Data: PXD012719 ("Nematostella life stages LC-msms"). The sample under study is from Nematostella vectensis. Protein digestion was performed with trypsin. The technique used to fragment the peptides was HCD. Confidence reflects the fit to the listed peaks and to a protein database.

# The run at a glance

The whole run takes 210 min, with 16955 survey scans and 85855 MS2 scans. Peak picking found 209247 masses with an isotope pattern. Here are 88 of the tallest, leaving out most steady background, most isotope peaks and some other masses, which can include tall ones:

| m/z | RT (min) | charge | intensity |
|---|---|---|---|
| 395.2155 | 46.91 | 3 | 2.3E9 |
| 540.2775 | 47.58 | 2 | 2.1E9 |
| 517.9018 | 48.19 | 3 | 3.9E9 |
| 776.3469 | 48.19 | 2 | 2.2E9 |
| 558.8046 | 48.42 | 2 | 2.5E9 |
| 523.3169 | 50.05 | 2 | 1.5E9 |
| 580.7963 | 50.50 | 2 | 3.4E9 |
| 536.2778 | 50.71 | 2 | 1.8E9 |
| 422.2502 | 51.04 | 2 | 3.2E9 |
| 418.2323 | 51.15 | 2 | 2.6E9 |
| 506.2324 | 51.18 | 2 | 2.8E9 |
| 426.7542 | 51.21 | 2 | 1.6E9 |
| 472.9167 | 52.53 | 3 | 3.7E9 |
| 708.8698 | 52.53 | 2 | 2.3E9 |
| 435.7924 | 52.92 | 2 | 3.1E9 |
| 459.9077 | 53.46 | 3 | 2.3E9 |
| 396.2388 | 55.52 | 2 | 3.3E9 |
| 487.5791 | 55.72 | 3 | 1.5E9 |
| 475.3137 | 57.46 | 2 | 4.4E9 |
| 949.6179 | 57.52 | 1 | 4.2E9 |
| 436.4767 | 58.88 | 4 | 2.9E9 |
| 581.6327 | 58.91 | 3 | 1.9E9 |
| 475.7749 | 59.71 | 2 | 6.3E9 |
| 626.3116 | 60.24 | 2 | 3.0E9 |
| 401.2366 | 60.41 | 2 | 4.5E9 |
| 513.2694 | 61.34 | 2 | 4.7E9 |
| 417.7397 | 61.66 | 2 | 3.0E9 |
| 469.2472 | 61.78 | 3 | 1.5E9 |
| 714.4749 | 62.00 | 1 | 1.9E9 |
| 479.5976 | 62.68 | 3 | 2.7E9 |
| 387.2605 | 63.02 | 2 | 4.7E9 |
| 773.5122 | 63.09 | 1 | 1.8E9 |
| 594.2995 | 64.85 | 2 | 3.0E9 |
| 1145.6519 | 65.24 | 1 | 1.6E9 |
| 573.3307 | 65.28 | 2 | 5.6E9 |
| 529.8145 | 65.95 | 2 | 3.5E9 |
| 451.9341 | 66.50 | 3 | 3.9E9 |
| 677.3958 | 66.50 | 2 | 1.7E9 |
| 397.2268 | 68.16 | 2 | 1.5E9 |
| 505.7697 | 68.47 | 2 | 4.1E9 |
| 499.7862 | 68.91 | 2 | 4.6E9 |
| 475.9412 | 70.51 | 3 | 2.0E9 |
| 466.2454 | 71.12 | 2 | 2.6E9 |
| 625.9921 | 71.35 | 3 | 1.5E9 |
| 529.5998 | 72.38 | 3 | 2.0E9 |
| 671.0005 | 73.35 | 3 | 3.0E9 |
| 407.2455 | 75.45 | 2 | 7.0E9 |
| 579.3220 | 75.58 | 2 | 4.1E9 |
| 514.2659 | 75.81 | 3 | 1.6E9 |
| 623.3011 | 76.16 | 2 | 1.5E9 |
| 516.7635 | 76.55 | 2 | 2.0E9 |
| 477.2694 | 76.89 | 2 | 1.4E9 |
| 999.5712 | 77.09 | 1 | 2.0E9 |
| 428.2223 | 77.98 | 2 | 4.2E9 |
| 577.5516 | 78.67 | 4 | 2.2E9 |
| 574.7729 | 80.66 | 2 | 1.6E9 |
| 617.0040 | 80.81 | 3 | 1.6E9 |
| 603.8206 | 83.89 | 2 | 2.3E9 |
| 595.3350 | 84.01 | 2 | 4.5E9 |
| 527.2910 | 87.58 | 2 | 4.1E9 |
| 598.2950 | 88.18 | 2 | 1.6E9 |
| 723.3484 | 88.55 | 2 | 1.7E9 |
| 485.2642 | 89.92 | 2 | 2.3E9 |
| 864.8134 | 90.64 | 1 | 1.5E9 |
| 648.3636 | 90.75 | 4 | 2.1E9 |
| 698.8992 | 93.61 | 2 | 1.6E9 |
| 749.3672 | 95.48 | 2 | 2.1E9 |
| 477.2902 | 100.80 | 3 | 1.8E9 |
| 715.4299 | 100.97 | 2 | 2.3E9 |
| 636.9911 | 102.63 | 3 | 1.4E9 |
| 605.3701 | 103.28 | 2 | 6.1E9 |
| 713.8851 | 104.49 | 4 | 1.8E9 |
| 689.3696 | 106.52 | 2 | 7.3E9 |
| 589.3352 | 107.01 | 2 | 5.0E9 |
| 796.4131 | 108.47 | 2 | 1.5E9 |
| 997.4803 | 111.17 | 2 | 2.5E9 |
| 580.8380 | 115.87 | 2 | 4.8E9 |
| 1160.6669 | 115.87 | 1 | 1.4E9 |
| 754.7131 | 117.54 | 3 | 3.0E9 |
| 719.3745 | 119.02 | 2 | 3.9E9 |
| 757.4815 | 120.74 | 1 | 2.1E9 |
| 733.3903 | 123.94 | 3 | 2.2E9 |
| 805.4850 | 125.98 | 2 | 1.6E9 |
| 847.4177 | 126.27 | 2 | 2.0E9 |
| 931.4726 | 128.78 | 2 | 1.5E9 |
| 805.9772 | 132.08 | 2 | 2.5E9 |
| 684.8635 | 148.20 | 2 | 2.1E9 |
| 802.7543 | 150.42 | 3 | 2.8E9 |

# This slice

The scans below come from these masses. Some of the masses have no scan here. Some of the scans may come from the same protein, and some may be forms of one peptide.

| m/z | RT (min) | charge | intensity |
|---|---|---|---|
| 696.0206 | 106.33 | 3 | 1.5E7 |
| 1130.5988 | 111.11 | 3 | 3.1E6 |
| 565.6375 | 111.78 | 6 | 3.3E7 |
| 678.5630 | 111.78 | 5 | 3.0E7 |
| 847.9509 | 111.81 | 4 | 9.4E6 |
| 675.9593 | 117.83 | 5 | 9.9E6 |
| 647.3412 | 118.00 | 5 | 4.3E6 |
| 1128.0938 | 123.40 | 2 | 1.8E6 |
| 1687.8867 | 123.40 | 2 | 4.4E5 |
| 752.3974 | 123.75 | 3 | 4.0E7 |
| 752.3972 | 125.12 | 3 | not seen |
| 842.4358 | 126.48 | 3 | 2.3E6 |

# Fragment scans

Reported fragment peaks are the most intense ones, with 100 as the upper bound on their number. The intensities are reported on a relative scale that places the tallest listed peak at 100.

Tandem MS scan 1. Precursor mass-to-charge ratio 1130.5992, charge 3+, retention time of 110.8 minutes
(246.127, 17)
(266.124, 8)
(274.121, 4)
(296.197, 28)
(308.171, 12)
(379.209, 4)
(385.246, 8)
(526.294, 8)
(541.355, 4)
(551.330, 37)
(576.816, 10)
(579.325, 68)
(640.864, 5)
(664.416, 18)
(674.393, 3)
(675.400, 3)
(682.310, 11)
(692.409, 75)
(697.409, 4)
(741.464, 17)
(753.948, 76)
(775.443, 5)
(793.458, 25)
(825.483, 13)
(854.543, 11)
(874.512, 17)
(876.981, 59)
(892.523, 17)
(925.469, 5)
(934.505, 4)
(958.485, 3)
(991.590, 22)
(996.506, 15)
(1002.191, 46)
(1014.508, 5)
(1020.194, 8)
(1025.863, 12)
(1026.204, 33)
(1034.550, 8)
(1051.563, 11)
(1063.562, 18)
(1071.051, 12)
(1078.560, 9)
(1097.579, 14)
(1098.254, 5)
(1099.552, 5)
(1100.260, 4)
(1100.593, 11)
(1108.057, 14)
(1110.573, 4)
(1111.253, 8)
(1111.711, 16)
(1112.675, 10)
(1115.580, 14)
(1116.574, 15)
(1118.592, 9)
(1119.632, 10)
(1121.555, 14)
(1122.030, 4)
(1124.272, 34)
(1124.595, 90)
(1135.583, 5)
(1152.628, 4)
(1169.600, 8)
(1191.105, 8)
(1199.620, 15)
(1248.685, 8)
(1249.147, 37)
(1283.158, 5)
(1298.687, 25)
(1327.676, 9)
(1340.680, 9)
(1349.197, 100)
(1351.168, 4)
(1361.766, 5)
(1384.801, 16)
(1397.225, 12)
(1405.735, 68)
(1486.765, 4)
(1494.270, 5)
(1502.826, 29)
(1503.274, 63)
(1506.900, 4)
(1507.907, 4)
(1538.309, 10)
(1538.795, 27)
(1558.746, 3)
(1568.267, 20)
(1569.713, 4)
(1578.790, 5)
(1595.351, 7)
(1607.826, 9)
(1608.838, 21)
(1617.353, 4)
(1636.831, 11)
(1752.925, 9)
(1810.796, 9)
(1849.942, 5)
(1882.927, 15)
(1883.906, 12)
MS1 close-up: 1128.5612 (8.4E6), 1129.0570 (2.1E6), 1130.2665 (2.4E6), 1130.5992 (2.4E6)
Peak labels: nothing assigned
Call: not identified

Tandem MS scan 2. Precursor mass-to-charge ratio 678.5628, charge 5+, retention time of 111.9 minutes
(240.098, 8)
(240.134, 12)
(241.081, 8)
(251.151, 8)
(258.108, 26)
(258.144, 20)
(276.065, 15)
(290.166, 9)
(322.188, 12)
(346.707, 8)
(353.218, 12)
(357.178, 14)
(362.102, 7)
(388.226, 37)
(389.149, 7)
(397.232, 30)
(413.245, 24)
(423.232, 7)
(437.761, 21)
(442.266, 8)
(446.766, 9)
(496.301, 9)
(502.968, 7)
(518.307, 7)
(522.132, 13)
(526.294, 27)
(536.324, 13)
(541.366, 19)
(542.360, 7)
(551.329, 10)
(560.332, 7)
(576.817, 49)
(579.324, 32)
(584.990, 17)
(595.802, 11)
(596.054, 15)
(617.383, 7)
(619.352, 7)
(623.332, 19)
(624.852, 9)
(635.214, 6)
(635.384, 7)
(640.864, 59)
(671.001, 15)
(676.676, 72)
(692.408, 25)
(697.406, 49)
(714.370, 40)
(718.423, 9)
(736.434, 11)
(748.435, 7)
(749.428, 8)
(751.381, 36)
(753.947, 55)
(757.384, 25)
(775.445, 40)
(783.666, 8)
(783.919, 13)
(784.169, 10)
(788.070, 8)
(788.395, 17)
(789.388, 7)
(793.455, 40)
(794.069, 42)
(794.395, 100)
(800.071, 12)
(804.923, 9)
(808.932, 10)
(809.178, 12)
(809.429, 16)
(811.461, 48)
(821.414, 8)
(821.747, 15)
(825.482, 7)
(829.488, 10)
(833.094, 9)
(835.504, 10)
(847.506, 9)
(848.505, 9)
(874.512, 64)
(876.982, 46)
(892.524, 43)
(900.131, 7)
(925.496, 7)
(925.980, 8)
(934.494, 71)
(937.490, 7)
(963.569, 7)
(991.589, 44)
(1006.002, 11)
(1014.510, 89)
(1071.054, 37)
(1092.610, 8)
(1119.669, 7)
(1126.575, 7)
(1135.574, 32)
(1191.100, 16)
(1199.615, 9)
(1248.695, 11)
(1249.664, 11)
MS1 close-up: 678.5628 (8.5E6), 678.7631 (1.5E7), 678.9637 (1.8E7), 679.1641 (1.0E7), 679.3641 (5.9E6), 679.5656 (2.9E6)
Peak labels:
y6	825.482
y6^2	413.245
y8^2	526.294
y9^2	576.817
y10^2	640.864
y11^2	697.406
y12^2	753.947
y12^3	502.968
y13^2	811.461
y14^2	876.982
y14^3	584.990
y15^2	934.494
y15^3	623.332
y16^2	1014.510
y16^3	676.676
y17^2	1071.054
y17^3	714.370
y18^2	1135.574
y18^3	757.384
y19^3	800.071
y20^3	833.094
y23^3	937.490
b2	258.144
b4	442.266
b5	579.324
b5^2	290.166
b6	692.408
b6^2	346.707
b7	793.455
b7^2	397.232
b8	892.524
b8^2	446.766
b9	991.589
b9^2	496.301
b10^2	560.332
b11	1248.695
b11^2	624.852
y15-18^2	925.496
y15-17^2	925.980
y16-17^2	1006.002
y18-18^2	1126.575
b2-18	240.134
b3-18	353.218
b7-18	775.445
b7-18^2	388.226
b8-18	874.512
b8-18^2	437.761
b10-18^2	551.329
QE-18 internal	240.098
HL internal	251.151
QE internal	258.108
C(+57.02)D internal	276.065
LAH internal	322.188
VQE internal	357.178
DMD internal	362.102
LC(+57.02)D internal	389.149
TLAH internal	423.232
C(+57.02)DMD internal	522.132
Call: (+57.02)-VTLAHLTVVQELC(+57.02)DMDLLKTPEHFPIRR, favoured
From: Vitellogenin (NEMVEDRAFT_v1g205229, A7S177), if the peptide is right

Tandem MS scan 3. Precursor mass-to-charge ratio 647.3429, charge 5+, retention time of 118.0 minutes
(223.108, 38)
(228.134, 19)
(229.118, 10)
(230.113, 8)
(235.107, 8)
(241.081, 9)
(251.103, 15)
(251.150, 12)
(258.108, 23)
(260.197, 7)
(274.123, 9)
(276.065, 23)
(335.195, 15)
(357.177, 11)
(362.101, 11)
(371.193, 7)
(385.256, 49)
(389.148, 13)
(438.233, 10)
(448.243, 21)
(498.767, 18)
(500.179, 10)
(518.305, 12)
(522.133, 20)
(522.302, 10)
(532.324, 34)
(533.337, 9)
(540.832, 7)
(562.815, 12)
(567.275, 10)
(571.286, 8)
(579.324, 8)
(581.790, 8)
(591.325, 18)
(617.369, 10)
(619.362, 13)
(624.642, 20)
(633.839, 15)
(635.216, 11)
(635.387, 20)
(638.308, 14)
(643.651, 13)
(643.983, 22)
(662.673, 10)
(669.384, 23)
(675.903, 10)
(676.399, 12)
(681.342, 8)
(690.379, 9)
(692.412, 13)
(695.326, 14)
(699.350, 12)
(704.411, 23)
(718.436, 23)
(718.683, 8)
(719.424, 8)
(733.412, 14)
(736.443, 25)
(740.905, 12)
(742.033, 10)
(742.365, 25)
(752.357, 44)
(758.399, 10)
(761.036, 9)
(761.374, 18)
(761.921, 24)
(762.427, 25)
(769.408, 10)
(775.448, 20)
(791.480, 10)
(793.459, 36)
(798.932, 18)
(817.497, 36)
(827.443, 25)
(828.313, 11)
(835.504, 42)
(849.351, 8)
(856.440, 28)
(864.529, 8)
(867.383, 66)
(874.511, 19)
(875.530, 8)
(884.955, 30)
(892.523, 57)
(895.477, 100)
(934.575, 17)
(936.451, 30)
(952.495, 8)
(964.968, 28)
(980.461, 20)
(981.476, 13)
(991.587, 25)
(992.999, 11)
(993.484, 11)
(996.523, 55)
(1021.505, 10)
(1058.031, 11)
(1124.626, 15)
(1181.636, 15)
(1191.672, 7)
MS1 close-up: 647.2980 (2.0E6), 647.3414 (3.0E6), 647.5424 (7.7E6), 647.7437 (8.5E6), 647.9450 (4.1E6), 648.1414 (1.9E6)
Peak labels: nothing assigned
Call: no reliable match

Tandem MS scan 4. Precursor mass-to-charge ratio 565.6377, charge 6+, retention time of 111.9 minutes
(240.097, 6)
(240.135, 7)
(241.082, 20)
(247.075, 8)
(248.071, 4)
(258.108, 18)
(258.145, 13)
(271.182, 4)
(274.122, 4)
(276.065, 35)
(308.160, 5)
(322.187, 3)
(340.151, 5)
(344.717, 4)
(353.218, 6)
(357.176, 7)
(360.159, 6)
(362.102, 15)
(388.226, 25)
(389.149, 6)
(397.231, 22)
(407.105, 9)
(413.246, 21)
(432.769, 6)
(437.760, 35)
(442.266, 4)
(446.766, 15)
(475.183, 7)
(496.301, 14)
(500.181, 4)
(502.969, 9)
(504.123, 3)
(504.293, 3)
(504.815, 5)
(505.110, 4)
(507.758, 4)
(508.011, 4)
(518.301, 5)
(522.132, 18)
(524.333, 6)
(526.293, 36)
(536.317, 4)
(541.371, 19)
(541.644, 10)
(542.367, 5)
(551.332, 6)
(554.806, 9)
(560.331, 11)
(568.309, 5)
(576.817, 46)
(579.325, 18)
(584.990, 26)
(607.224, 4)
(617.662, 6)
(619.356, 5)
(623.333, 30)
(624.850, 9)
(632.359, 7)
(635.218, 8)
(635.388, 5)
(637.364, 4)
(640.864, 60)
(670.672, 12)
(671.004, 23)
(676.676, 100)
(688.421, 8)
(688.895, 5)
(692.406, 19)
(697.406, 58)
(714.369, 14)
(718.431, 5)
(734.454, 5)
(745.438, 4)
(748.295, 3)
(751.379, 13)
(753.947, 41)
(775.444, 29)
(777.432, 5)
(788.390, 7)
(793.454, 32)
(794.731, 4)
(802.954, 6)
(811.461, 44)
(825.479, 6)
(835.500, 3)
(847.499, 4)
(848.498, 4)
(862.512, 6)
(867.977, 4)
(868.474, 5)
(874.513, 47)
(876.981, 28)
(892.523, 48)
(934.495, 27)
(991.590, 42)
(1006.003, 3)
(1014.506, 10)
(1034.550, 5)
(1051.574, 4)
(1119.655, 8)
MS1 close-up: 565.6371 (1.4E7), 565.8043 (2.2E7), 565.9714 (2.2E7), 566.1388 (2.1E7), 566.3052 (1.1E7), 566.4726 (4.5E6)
Peak labels:
y4^2	271.182
y5	688.421
y5^2	344.717
y6	825.479
y6^2	413.246
y8	1051.574
y8^2	526.293
y9^2	576.817
y10^2	640.864
y11^2	697.406
y12^2	753.947
y12^3	502.969
y13^2	811.461
y14^2	876.981
y14^3	584.990
y15^2	934.495
y15^3	623.333
y16^2	1014.506
y16^3	676.676
y17^3	714.369
b2	258.145
b4	442.266
b5	579.325
b6	692.406
b7	793.454
b7^2	397.231
b8	892.523
b8^2	446.766
b9	991.590
b9^2	496.301
b10	1119.655
b10^2	560.331
b11^2	624.850
y4-17	524.333
y8-17	1034.550
y9-17^2	568.309
y11-17^2	688.895
y12-17^2	745.438
y13-17^2	802.954
y14-18^2	867.977
y14-17^2	868.474
y16-17^2	1006.003
b2-18	240.135
b3-18	353.218
b7-18	775.444
b7-18^2	388.226
b8-18	874.513
b8-18^2	437.760
a5	551.332
QE-18 internal	240.097
DM internal	247.075
C(+57.02)D-28 internal	248.071
QE internal	258.108
LC(+57.02) internal	274.122
C(+57.02)D internal	276.065
LAH internal	322.187
VQE internal	357.176
MDL internal	360.159
DMD internal	362.102
LC(+57.02)D internal	389.149
C(+57.02)DM internal	407.105
DMDL internal	475.183
C(+57.02)DMD internal	522.132
Call: (+57.02)-VTLAHLTVVQELC(+57.02)DMDLLKTPEHFPIRR, favoured
From: Vitellogenin (NEMVEDRAFT_v1g205229, A7S177), if the peptide is right

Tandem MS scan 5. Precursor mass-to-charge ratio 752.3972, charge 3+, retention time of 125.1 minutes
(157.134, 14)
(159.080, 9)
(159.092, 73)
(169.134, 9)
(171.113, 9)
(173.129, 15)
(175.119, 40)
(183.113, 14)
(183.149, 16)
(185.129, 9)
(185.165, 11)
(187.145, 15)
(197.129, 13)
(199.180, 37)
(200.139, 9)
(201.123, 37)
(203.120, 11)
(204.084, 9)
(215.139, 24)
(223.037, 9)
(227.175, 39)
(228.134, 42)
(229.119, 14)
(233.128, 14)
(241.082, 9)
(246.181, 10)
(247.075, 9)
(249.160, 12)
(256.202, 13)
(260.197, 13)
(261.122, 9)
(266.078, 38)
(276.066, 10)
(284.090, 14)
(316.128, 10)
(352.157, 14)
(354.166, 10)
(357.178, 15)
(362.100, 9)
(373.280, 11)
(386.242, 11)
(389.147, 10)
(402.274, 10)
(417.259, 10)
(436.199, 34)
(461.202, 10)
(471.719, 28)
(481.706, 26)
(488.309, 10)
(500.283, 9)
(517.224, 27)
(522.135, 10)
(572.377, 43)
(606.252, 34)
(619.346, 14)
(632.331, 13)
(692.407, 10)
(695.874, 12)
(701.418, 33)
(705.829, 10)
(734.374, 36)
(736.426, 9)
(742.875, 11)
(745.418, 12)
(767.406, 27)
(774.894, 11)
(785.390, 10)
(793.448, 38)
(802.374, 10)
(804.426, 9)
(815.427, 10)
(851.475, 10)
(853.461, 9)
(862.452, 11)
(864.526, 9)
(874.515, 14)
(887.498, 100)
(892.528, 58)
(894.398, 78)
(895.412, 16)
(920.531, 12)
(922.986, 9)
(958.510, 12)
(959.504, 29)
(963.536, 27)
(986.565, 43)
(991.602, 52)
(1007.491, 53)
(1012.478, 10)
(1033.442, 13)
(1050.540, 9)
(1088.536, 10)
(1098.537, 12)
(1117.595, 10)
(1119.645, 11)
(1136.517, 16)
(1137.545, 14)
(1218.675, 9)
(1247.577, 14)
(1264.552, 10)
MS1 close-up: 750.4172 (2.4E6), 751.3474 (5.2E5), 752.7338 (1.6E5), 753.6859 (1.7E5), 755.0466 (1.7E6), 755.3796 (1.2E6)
Peak labels:
y2	260.197
y3	373.280
y3^2	187.145
y4	488.309
y5	619.346
y6	734.374
y7	894.398
y8	1007.491
y9	1136.517
b2	201.123
b6	692.407
b7	793.448
b8	892.528
b9	991.602
b10	1119.645
y10-17	1247.577
b2-18	183.113
b8-18	874.515
a2	173.129
a8	864.526
VQE internal	357.178
DMD internal	362.100
LC(+57.02)D internal	389.147
C(+57.02)DMD internal	522.135
Call: VTLAH(+57.02)LTVVQELC(+57.02)DMDLLK, favoured
From: Vitellogenin (NEMVEDRAFT_v1g205229, A7S177), if the peptide is right

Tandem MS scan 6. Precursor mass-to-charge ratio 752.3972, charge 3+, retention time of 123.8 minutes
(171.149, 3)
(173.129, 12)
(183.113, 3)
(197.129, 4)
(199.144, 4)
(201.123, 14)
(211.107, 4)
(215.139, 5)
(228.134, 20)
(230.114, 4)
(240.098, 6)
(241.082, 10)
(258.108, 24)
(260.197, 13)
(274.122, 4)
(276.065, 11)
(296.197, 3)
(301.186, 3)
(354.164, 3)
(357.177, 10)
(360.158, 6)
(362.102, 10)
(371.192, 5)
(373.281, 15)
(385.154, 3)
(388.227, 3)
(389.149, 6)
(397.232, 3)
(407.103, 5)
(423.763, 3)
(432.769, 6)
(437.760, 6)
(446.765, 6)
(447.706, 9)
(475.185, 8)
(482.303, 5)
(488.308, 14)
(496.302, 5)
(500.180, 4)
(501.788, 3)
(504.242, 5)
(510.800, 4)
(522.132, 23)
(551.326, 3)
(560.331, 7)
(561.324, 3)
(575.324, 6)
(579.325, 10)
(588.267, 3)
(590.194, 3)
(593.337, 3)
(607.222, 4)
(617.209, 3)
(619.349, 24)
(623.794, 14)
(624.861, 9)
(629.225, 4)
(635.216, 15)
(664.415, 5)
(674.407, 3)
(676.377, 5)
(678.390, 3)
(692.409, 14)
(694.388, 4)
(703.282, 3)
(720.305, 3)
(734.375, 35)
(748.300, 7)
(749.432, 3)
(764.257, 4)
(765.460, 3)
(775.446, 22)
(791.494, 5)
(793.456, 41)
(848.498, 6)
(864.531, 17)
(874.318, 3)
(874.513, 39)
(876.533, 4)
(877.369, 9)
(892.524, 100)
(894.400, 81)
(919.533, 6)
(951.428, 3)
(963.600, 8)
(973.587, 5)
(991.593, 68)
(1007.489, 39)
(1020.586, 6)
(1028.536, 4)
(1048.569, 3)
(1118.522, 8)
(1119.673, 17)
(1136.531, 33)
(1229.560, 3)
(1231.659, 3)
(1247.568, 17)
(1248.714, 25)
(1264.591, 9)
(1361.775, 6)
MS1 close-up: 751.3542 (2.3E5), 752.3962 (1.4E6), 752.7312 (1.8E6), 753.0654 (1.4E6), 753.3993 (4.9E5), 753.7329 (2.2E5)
Peak labels:
y2	260.197
y3	373.281
y4	488.308
y5	619.349
y6	734.375
y7	894.400
y7^2	447.706
y8	1007.489
y9	1136.531
y10	1264.591
b2	201.123
b5	579.325
b6	692.409
b7	793.456
b7^2	397.232
b8	892.524
b8^2	446.765
b9	991.593
b9^2	496.302
b10^2	560.331
b12	1361.775
y9-18	1118.522
y10-17	1247.568
y10-18^2	623.794
b2-18	183.113
b3-18	296.197
b7-18	775.446
b7-18^2	388.227
b8-18	874.513
b8-18^2	437.760
b9-18	973.587
b10-18^2	551.326
b11-17	1231.659
a2	173.129
a6	664.415
a7	765.460
a8	864.531
a9	963.600
VV-28 internal	171.149
TL-18 internal	197.129
VV internal	199.144
TL internal	215.139
VQ internal	228.134
QE-28 internal	230.114
QE-18 internal	240.098
QE internal	258.108
LC(+57.02) internal	274.122
C(+57.02)D internal	276.065
VQE internal	357.177
MDL internal	360.158
DMD internal	362.102
QEL internal	371.192
LC(+57.02)D internal	389.149
C(+57.02)DM internal	407.103
DMDL internal	475.185
C(+57.02)DMD internal	522.132
Call: VTLAH(+57.02)LTVVQELC(+57.02)DMDLLK, favoured
From: Vitellogenin (NEMVEDRAFT_v1g205229, A7S177), if the peptide is right

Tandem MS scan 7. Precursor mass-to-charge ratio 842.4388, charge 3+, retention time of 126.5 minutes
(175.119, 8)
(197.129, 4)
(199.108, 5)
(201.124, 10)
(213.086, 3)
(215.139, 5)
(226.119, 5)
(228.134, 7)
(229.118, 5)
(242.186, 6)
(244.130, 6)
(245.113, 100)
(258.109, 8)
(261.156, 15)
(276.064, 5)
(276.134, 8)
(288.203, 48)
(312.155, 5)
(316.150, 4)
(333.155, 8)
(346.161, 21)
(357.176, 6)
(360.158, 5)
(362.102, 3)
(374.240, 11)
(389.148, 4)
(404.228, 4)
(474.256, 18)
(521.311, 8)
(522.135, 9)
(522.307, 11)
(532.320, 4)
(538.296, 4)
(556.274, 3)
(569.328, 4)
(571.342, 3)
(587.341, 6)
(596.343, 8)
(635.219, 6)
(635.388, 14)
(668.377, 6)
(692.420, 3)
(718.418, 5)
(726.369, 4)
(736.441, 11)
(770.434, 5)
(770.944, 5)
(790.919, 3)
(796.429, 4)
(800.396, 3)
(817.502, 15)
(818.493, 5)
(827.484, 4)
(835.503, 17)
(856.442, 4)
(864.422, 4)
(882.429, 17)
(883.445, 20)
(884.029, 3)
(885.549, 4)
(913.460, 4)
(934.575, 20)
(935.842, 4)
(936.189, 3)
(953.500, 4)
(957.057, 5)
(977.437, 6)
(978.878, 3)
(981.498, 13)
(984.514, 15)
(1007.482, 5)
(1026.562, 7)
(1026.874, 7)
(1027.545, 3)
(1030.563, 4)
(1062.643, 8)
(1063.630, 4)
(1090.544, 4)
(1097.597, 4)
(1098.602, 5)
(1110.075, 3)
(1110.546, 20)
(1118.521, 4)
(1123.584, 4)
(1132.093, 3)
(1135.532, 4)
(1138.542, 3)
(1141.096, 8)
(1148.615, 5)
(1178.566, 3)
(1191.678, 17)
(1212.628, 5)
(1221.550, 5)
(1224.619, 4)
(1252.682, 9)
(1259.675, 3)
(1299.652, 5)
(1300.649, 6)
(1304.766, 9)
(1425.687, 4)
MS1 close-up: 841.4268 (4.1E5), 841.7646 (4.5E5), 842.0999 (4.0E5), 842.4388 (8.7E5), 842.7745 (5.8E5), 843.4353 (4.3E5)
Peak labels:
y2	245.113
y3	346.161
y4	474.256
y5	587.341
y10	1221.550
b2	201.124
b5	522.307
b6	635.388
b7	736.441
b8	835.503
b9	934.575
b10	1062.643
b11	1191.678
b11^2	596.343
b12	1304.766
b16^2	913.460
b20^2	1141.096
y4-17^2	229.118
y5-18	569.328
b7-18	718.418
b8-18	817.502
b20-18^2	1132.093
VQE internal	357.176
MDL internal	360.158
DMD internal	362.102
LC(+57.02)D internal	389.148
C(+57.02)DMD internal	522.135
Call: VTLAHLTVVQELC(+57.02)DMDLLKTPE, secure
From: Vitellogenin (NEMVEDRAFT_v1g205229, A7S177)

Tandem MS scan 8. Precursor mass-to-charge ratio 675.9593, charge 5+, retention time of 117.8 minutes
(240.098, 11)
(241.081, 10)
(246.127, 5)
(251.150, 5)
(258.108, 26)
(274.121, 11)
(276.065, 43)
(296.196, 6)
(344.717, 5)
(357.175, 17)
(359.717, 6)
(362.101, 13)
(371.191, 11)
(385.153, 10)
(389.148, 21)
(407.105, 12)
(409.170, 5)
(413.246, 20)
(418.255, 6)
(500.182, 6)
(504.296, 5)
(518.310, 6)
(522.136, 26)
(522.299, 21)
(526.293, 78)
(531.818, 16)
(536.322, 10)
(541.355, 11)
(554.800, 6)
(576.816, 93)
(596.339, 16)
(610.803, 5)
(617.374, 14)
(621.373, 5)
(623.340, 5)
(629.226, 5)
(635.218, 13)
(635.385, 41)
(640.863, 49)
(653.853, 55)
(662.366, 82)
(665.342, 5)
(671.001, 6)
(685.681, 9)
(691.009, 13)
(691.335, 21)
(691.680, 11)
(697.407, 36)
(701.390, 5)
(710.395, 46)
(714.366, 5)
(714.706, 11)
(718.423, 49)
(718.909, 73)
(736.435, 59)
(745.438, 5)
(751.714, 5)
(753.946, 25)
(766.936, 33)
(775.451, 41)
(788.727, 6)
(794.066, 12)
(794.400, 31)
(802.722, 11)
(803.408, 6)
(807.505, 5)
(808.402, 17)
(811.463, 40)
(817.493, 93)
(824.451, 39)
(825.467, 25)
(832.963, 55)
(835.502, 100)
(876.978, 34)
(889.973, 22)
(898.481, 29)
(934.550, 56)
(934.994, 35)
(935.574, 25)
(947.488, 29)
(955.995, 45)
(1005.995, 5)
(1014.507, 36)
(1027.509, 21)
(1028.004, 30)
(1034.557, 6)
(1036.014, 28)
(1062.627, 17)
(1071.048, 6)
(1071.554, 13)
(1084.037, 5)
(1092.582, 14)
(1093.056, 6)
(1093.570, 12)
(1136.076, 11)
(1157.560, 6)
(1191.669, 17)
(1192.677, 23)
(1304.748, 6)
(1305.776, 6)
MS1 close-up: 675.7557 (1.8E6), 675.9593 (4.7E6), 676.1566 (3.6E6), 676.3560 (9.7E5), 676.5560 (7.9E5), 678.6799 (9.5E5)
Peak labels: nothing assigned
Call: unassigned

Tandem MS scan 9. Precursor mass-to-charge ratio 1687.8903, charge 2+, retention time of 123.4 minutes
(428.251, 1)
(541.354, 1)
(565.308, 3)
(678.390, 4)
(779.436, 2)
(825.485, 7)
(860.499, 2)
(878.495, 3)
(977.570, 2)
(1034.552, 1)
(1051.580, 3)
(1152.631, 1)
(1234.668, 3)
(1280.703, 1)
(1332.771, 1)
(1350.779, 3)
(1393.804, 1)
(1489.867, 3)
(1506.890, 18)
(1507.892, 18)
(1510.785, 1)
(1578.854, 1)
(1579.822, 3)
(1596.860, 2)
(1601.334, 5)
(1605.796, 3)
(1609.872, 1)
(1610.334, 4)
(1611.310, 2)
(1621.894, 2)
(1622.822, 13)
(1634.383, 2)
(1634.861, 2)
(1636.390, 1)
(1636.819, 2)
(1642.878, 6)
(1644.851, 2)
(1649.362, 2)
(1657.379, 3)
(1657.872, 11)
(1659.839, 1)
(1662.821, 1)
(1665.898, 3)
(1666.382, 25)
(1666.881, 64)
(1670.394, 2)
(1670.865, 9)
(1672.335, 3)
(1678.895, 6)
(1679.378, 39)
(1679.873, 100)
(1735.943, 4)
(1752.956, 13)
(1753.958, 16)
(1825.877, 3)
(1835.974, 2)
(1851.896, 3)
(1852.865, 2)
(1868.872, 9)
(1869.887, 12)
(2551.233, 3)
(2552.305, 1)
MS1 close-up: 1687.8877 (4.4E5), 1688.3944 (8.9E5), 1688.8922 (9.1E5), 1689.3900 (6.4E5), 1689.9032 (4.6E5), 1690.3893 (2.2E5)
Peak labels:
y4	541.354
y6	825.485
y8	1051.580
y9	1152.631
y10	1280.703
y11	1393.804
y12	1506.890
y13	1621.894
y14	1752.956
b4	428.251
b5	565.308
b6	678.390
b7	779.436
b8	878.495
b9	977.570
b11	1234.668
b14	1622.822
b16	1868.872
y8-17	1034.552
y12-17	1489.867
y14-17	1735.943
b8-18	860.499
b14-17	1605.796
b16-17	1851.896
precursor-18^2	1678.895
precursor-17^2	1679.378
y12 iso1	1507.892
precursor-17^2 iso1	1679.873
y14 iso1	1753.958
b16 iso1	1869.887
Call: (+43.01)-VTLAHLTVVQELC(+57.02)DMDLLKTPEHFPIRR, favoured
From: Vitellogenin (NEMVEDRAFT_v1g205229, A7S177), if the peptide is right

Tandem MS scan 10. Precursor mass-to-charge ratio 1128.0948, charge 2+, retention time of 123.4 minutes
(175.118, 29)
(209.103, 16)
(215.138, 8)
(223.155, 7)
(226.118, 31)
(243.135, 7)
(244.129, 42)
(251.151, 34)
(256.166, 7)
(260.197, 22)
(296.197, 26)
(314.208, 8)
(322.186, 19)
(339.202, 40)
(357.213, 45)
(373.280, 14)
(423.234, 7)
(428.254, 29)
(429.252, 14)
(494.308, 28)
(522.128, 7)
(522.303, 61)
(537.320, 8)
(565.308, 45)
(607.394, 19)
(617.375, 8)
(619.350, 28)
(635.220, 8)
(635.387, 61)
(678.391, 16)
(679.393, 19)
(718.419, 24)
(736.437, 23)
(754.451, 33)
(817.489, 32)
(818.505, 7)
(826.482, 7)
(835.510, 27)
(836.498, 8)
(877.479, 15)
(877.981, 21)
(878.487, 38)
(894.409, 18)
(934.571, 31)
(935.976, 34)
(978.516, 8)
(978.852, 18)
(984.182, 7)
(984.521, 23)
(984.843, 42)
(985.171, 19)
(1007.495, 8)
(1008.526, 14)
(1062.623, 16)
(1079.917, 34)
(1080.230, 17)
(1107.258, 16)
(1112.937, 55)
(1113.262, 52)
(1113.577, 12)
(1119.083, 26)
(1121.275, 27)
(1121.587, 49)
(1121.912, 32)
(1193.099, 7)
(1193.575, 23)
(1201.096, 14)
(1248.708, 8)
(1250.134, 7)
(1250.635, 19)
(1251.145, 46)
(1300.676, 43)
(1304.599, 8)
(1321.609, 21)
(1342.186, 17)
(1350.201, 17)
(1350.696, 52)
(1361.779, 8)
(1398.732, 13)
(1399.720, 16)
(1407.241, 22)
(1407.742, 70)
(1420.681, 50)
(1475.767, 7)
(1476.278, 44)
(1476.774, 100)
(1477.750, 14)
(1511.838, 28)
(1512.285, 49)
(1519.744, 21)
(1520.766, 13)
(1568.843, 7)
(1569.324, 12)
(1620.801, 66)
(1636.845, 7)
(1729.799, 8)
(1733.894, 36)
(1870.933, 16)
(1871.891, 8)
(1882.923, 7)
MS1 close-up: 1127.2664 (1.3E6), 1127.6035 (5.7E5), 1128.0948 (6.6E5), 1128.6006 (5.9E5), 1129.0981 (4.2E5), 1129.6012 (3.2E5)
Compared with scan 7, this peptide measures about 270.12 Da lighter. Shared peaks include that scan's b5, b6, b7, b8, b9 and b10.
Peak labels:
y2	260.197
y3	373.280
y5	619.350
y7	894.409
y8	1007.495
y9	1193.575
y10	1321.609
y11	1420.681
y12	1519.744
y13	1620.801
y14	1733.894
y15	1870.933
y15^2	935.976
b3	314.208
b5	522.303
b6	635.387
b7	736.437
b8	835.510
b9	934.571
b10	1062.623
b11	1248.708
b12	1361.779
b14	1636.845
b16	1882.923
y10-17	1304.599
b3-18	296.197
b6-18	617.375
b7-18	718.419
b8-18	817.489
a5	494.308
a6	607.394
precursor-18^2	1119.083
LAH internal	322.186
TLAH internal	423.234
TVVQ internal	428.254
Call: VTLAHLTVVQE(+57.02)LC(+57.02)DMDLLK, probable
From: Vitellogenin (NEMVEDRAFT_v1g205229, A7S177)

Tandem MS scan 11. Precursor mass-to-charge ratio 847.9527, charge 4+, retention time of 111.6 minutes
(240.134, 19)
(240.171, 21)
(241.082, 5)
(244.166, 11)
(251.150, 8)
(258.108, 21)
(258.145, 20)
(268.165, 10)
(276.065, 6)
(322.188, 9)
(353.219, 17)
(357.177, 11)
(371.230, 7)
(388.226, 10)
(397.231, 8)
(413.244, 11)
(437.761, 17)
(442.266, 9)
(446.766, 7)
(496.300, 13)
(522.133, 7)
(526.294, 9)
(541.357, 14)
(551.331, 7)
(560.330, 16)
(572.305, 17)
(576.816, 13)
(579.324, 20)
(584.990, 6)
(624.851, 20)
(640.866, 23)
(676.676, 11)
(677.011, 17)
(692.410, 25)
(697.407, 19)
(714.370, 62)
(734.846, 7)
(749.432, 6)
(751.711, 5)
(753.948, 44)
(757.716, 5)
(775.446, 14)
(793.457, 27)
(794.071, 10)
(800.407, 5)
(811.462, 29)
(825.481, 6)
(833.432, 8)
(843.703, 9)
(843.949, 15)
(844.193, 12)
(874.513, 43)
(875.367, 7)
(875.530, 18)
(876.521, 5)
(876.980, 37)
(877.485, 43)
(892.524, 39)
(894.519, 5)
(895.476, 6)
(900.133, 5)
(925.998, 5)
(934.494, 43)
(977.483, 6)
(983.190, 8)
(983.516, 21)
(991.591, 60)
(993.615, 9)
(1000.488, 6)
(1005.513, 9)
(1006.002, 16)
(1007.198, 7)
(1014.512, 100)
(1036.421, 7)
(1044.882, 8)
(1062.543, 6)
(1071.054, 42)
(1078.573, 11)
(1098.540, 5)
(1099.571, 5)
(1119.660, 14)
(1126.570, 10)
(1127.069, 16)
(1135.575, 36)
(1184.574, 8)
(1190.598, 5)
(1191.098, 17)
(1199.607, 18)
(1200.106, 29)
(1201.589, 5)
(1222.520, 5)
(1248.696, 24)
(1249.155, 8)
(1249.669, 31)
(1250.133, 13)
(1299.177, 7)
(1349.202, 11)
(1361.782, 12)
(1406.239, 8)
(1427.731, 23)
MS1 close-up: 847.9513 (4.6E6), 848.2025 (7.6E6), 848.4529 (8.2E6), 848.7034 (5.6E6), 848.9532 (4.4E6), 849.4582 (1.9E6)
Peak labels:
y4	541.357
y6	825.481
y6^2	413.244
y8^2	526.294
y9^2	576.816
y10^2	640.866
y11^2	697.407
y12^2	753.948
y13^2	811.462
y14^2	876.980
y14^3	584.990
y15^2	934.494
y16^2	1014.512
y16^3	676.676
y17^2	1071.054
y17^3	714.370
y18^2	1135.575
y19^2	1199.607
y22^2	1349.202
y24^3	983.190
b2	258.145
b3	371.230
b4	442.266
b5	579.324
b6	692.410
b7	793.457
b7^2	397.231
b8	892.524
b8^2	446.766
b9	991.591
b9^2	496.300
b10	1119.660
b10^2	560.330
b11	1248.696
b11^2	624.851
b12	1361.782
y16-18^2	1005.513
y16-17^2	1006.002
y17-17^2	1062.543
y18-18^2	1126.570
y18-17^2	1127.069
y19-18^2	1190.598
y19-17^2	1191.098
b2-18	240.134
b3-18	353.219
b7-18	775.446
b7-18^2	388.226
b8-18	874.513
b8-18^2	437.761
a5	551.331
precursor-17^4	843.703
HL internal	251.150
QE internal	258.108
C(+57.02)D internal	276.065
LAH internal	322.188
VQE internal	357.177
C(+57.02)DMD internal	522.133
y16^3 iso1	677.011
precursor-17^4 iso1	843.949
precursor-17^4 iso2	844.193
y14^2 iso1	877.485
y24^3 iso1	983.516
y19^2 iso1	1200.106
Call: (+57.02)-VTLAHLTVVQELC(+57.02)DMDLLKTPEHFPIRR, uncertain
From: Vitellogenin (NEMVEDRAFT_v1g205229, A7S177), if the peptide is right

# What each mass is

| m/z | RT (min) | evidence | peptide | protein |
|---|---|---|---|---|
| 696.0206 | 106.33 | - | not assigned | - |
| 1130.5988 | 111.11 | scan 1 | not assigned | - |
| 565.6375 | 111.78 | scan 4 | (+57.02)-VTLAHLTVVQELC(+57.02)DMDLLKTPEHFPIRR (uncertain) | Vitellogenin (A7S177), if the peptide is right |
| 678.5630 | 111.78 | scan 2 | (+57.02)-VTLAHLTVVQELC(+57.02)DMDLLKTPEHFPIRR (uncertain) | Vitellogenin (A7S177), if the peptide is right |
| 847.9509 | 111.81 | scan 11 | (+57.02)-VTLAHLTVVQELC(+57.02)DMDLLKTPEHFPIRR (only a guess) | Vitellogenin (A7S177), if the peptide is right |
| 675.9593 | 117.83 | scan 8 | not assigned | - |
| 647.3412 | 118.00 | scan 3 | not assigned | - |
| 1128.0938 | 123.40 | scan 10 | VTLAHLTVVQE(+57.02)LC(+57.02)DMDLLK | Vitellogenin (A7S177) |
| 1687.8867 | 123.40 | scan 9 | (+43.01)-VTLAHLTVVQELC(+57.02)DMDLLKTPEHFPIRR (uncertain) | Vitellogenin (A7S177), if the peptide is right |
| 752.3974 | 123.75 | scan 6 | VTLAH(+57.02)LTVVQELC(+57.02)DMDLLK (uncertain) | Vitellogenin (A7S177), if the peptide is right |
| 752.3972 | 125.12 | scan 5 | VTLAH(+57.02)LTVVQELC(+57.02)DMDLLK (uncertain) | Vitellogenin (A7S177), if the peptide is right |
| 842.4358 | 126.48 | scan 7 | VTLAHLTVVQELC(+57.02)DMDLLKTPE | Vitellogenin (A7S177) |

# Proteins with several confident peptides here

- Scans 7 and 10: 2 peptides of Vitellogenin (NEMVEDRAFT_v1g205229, A7S177). These scans cover residues 487-508 of its 1488 residues. Scans 2, 4, 5, 6, 9 and 11 may belong here too.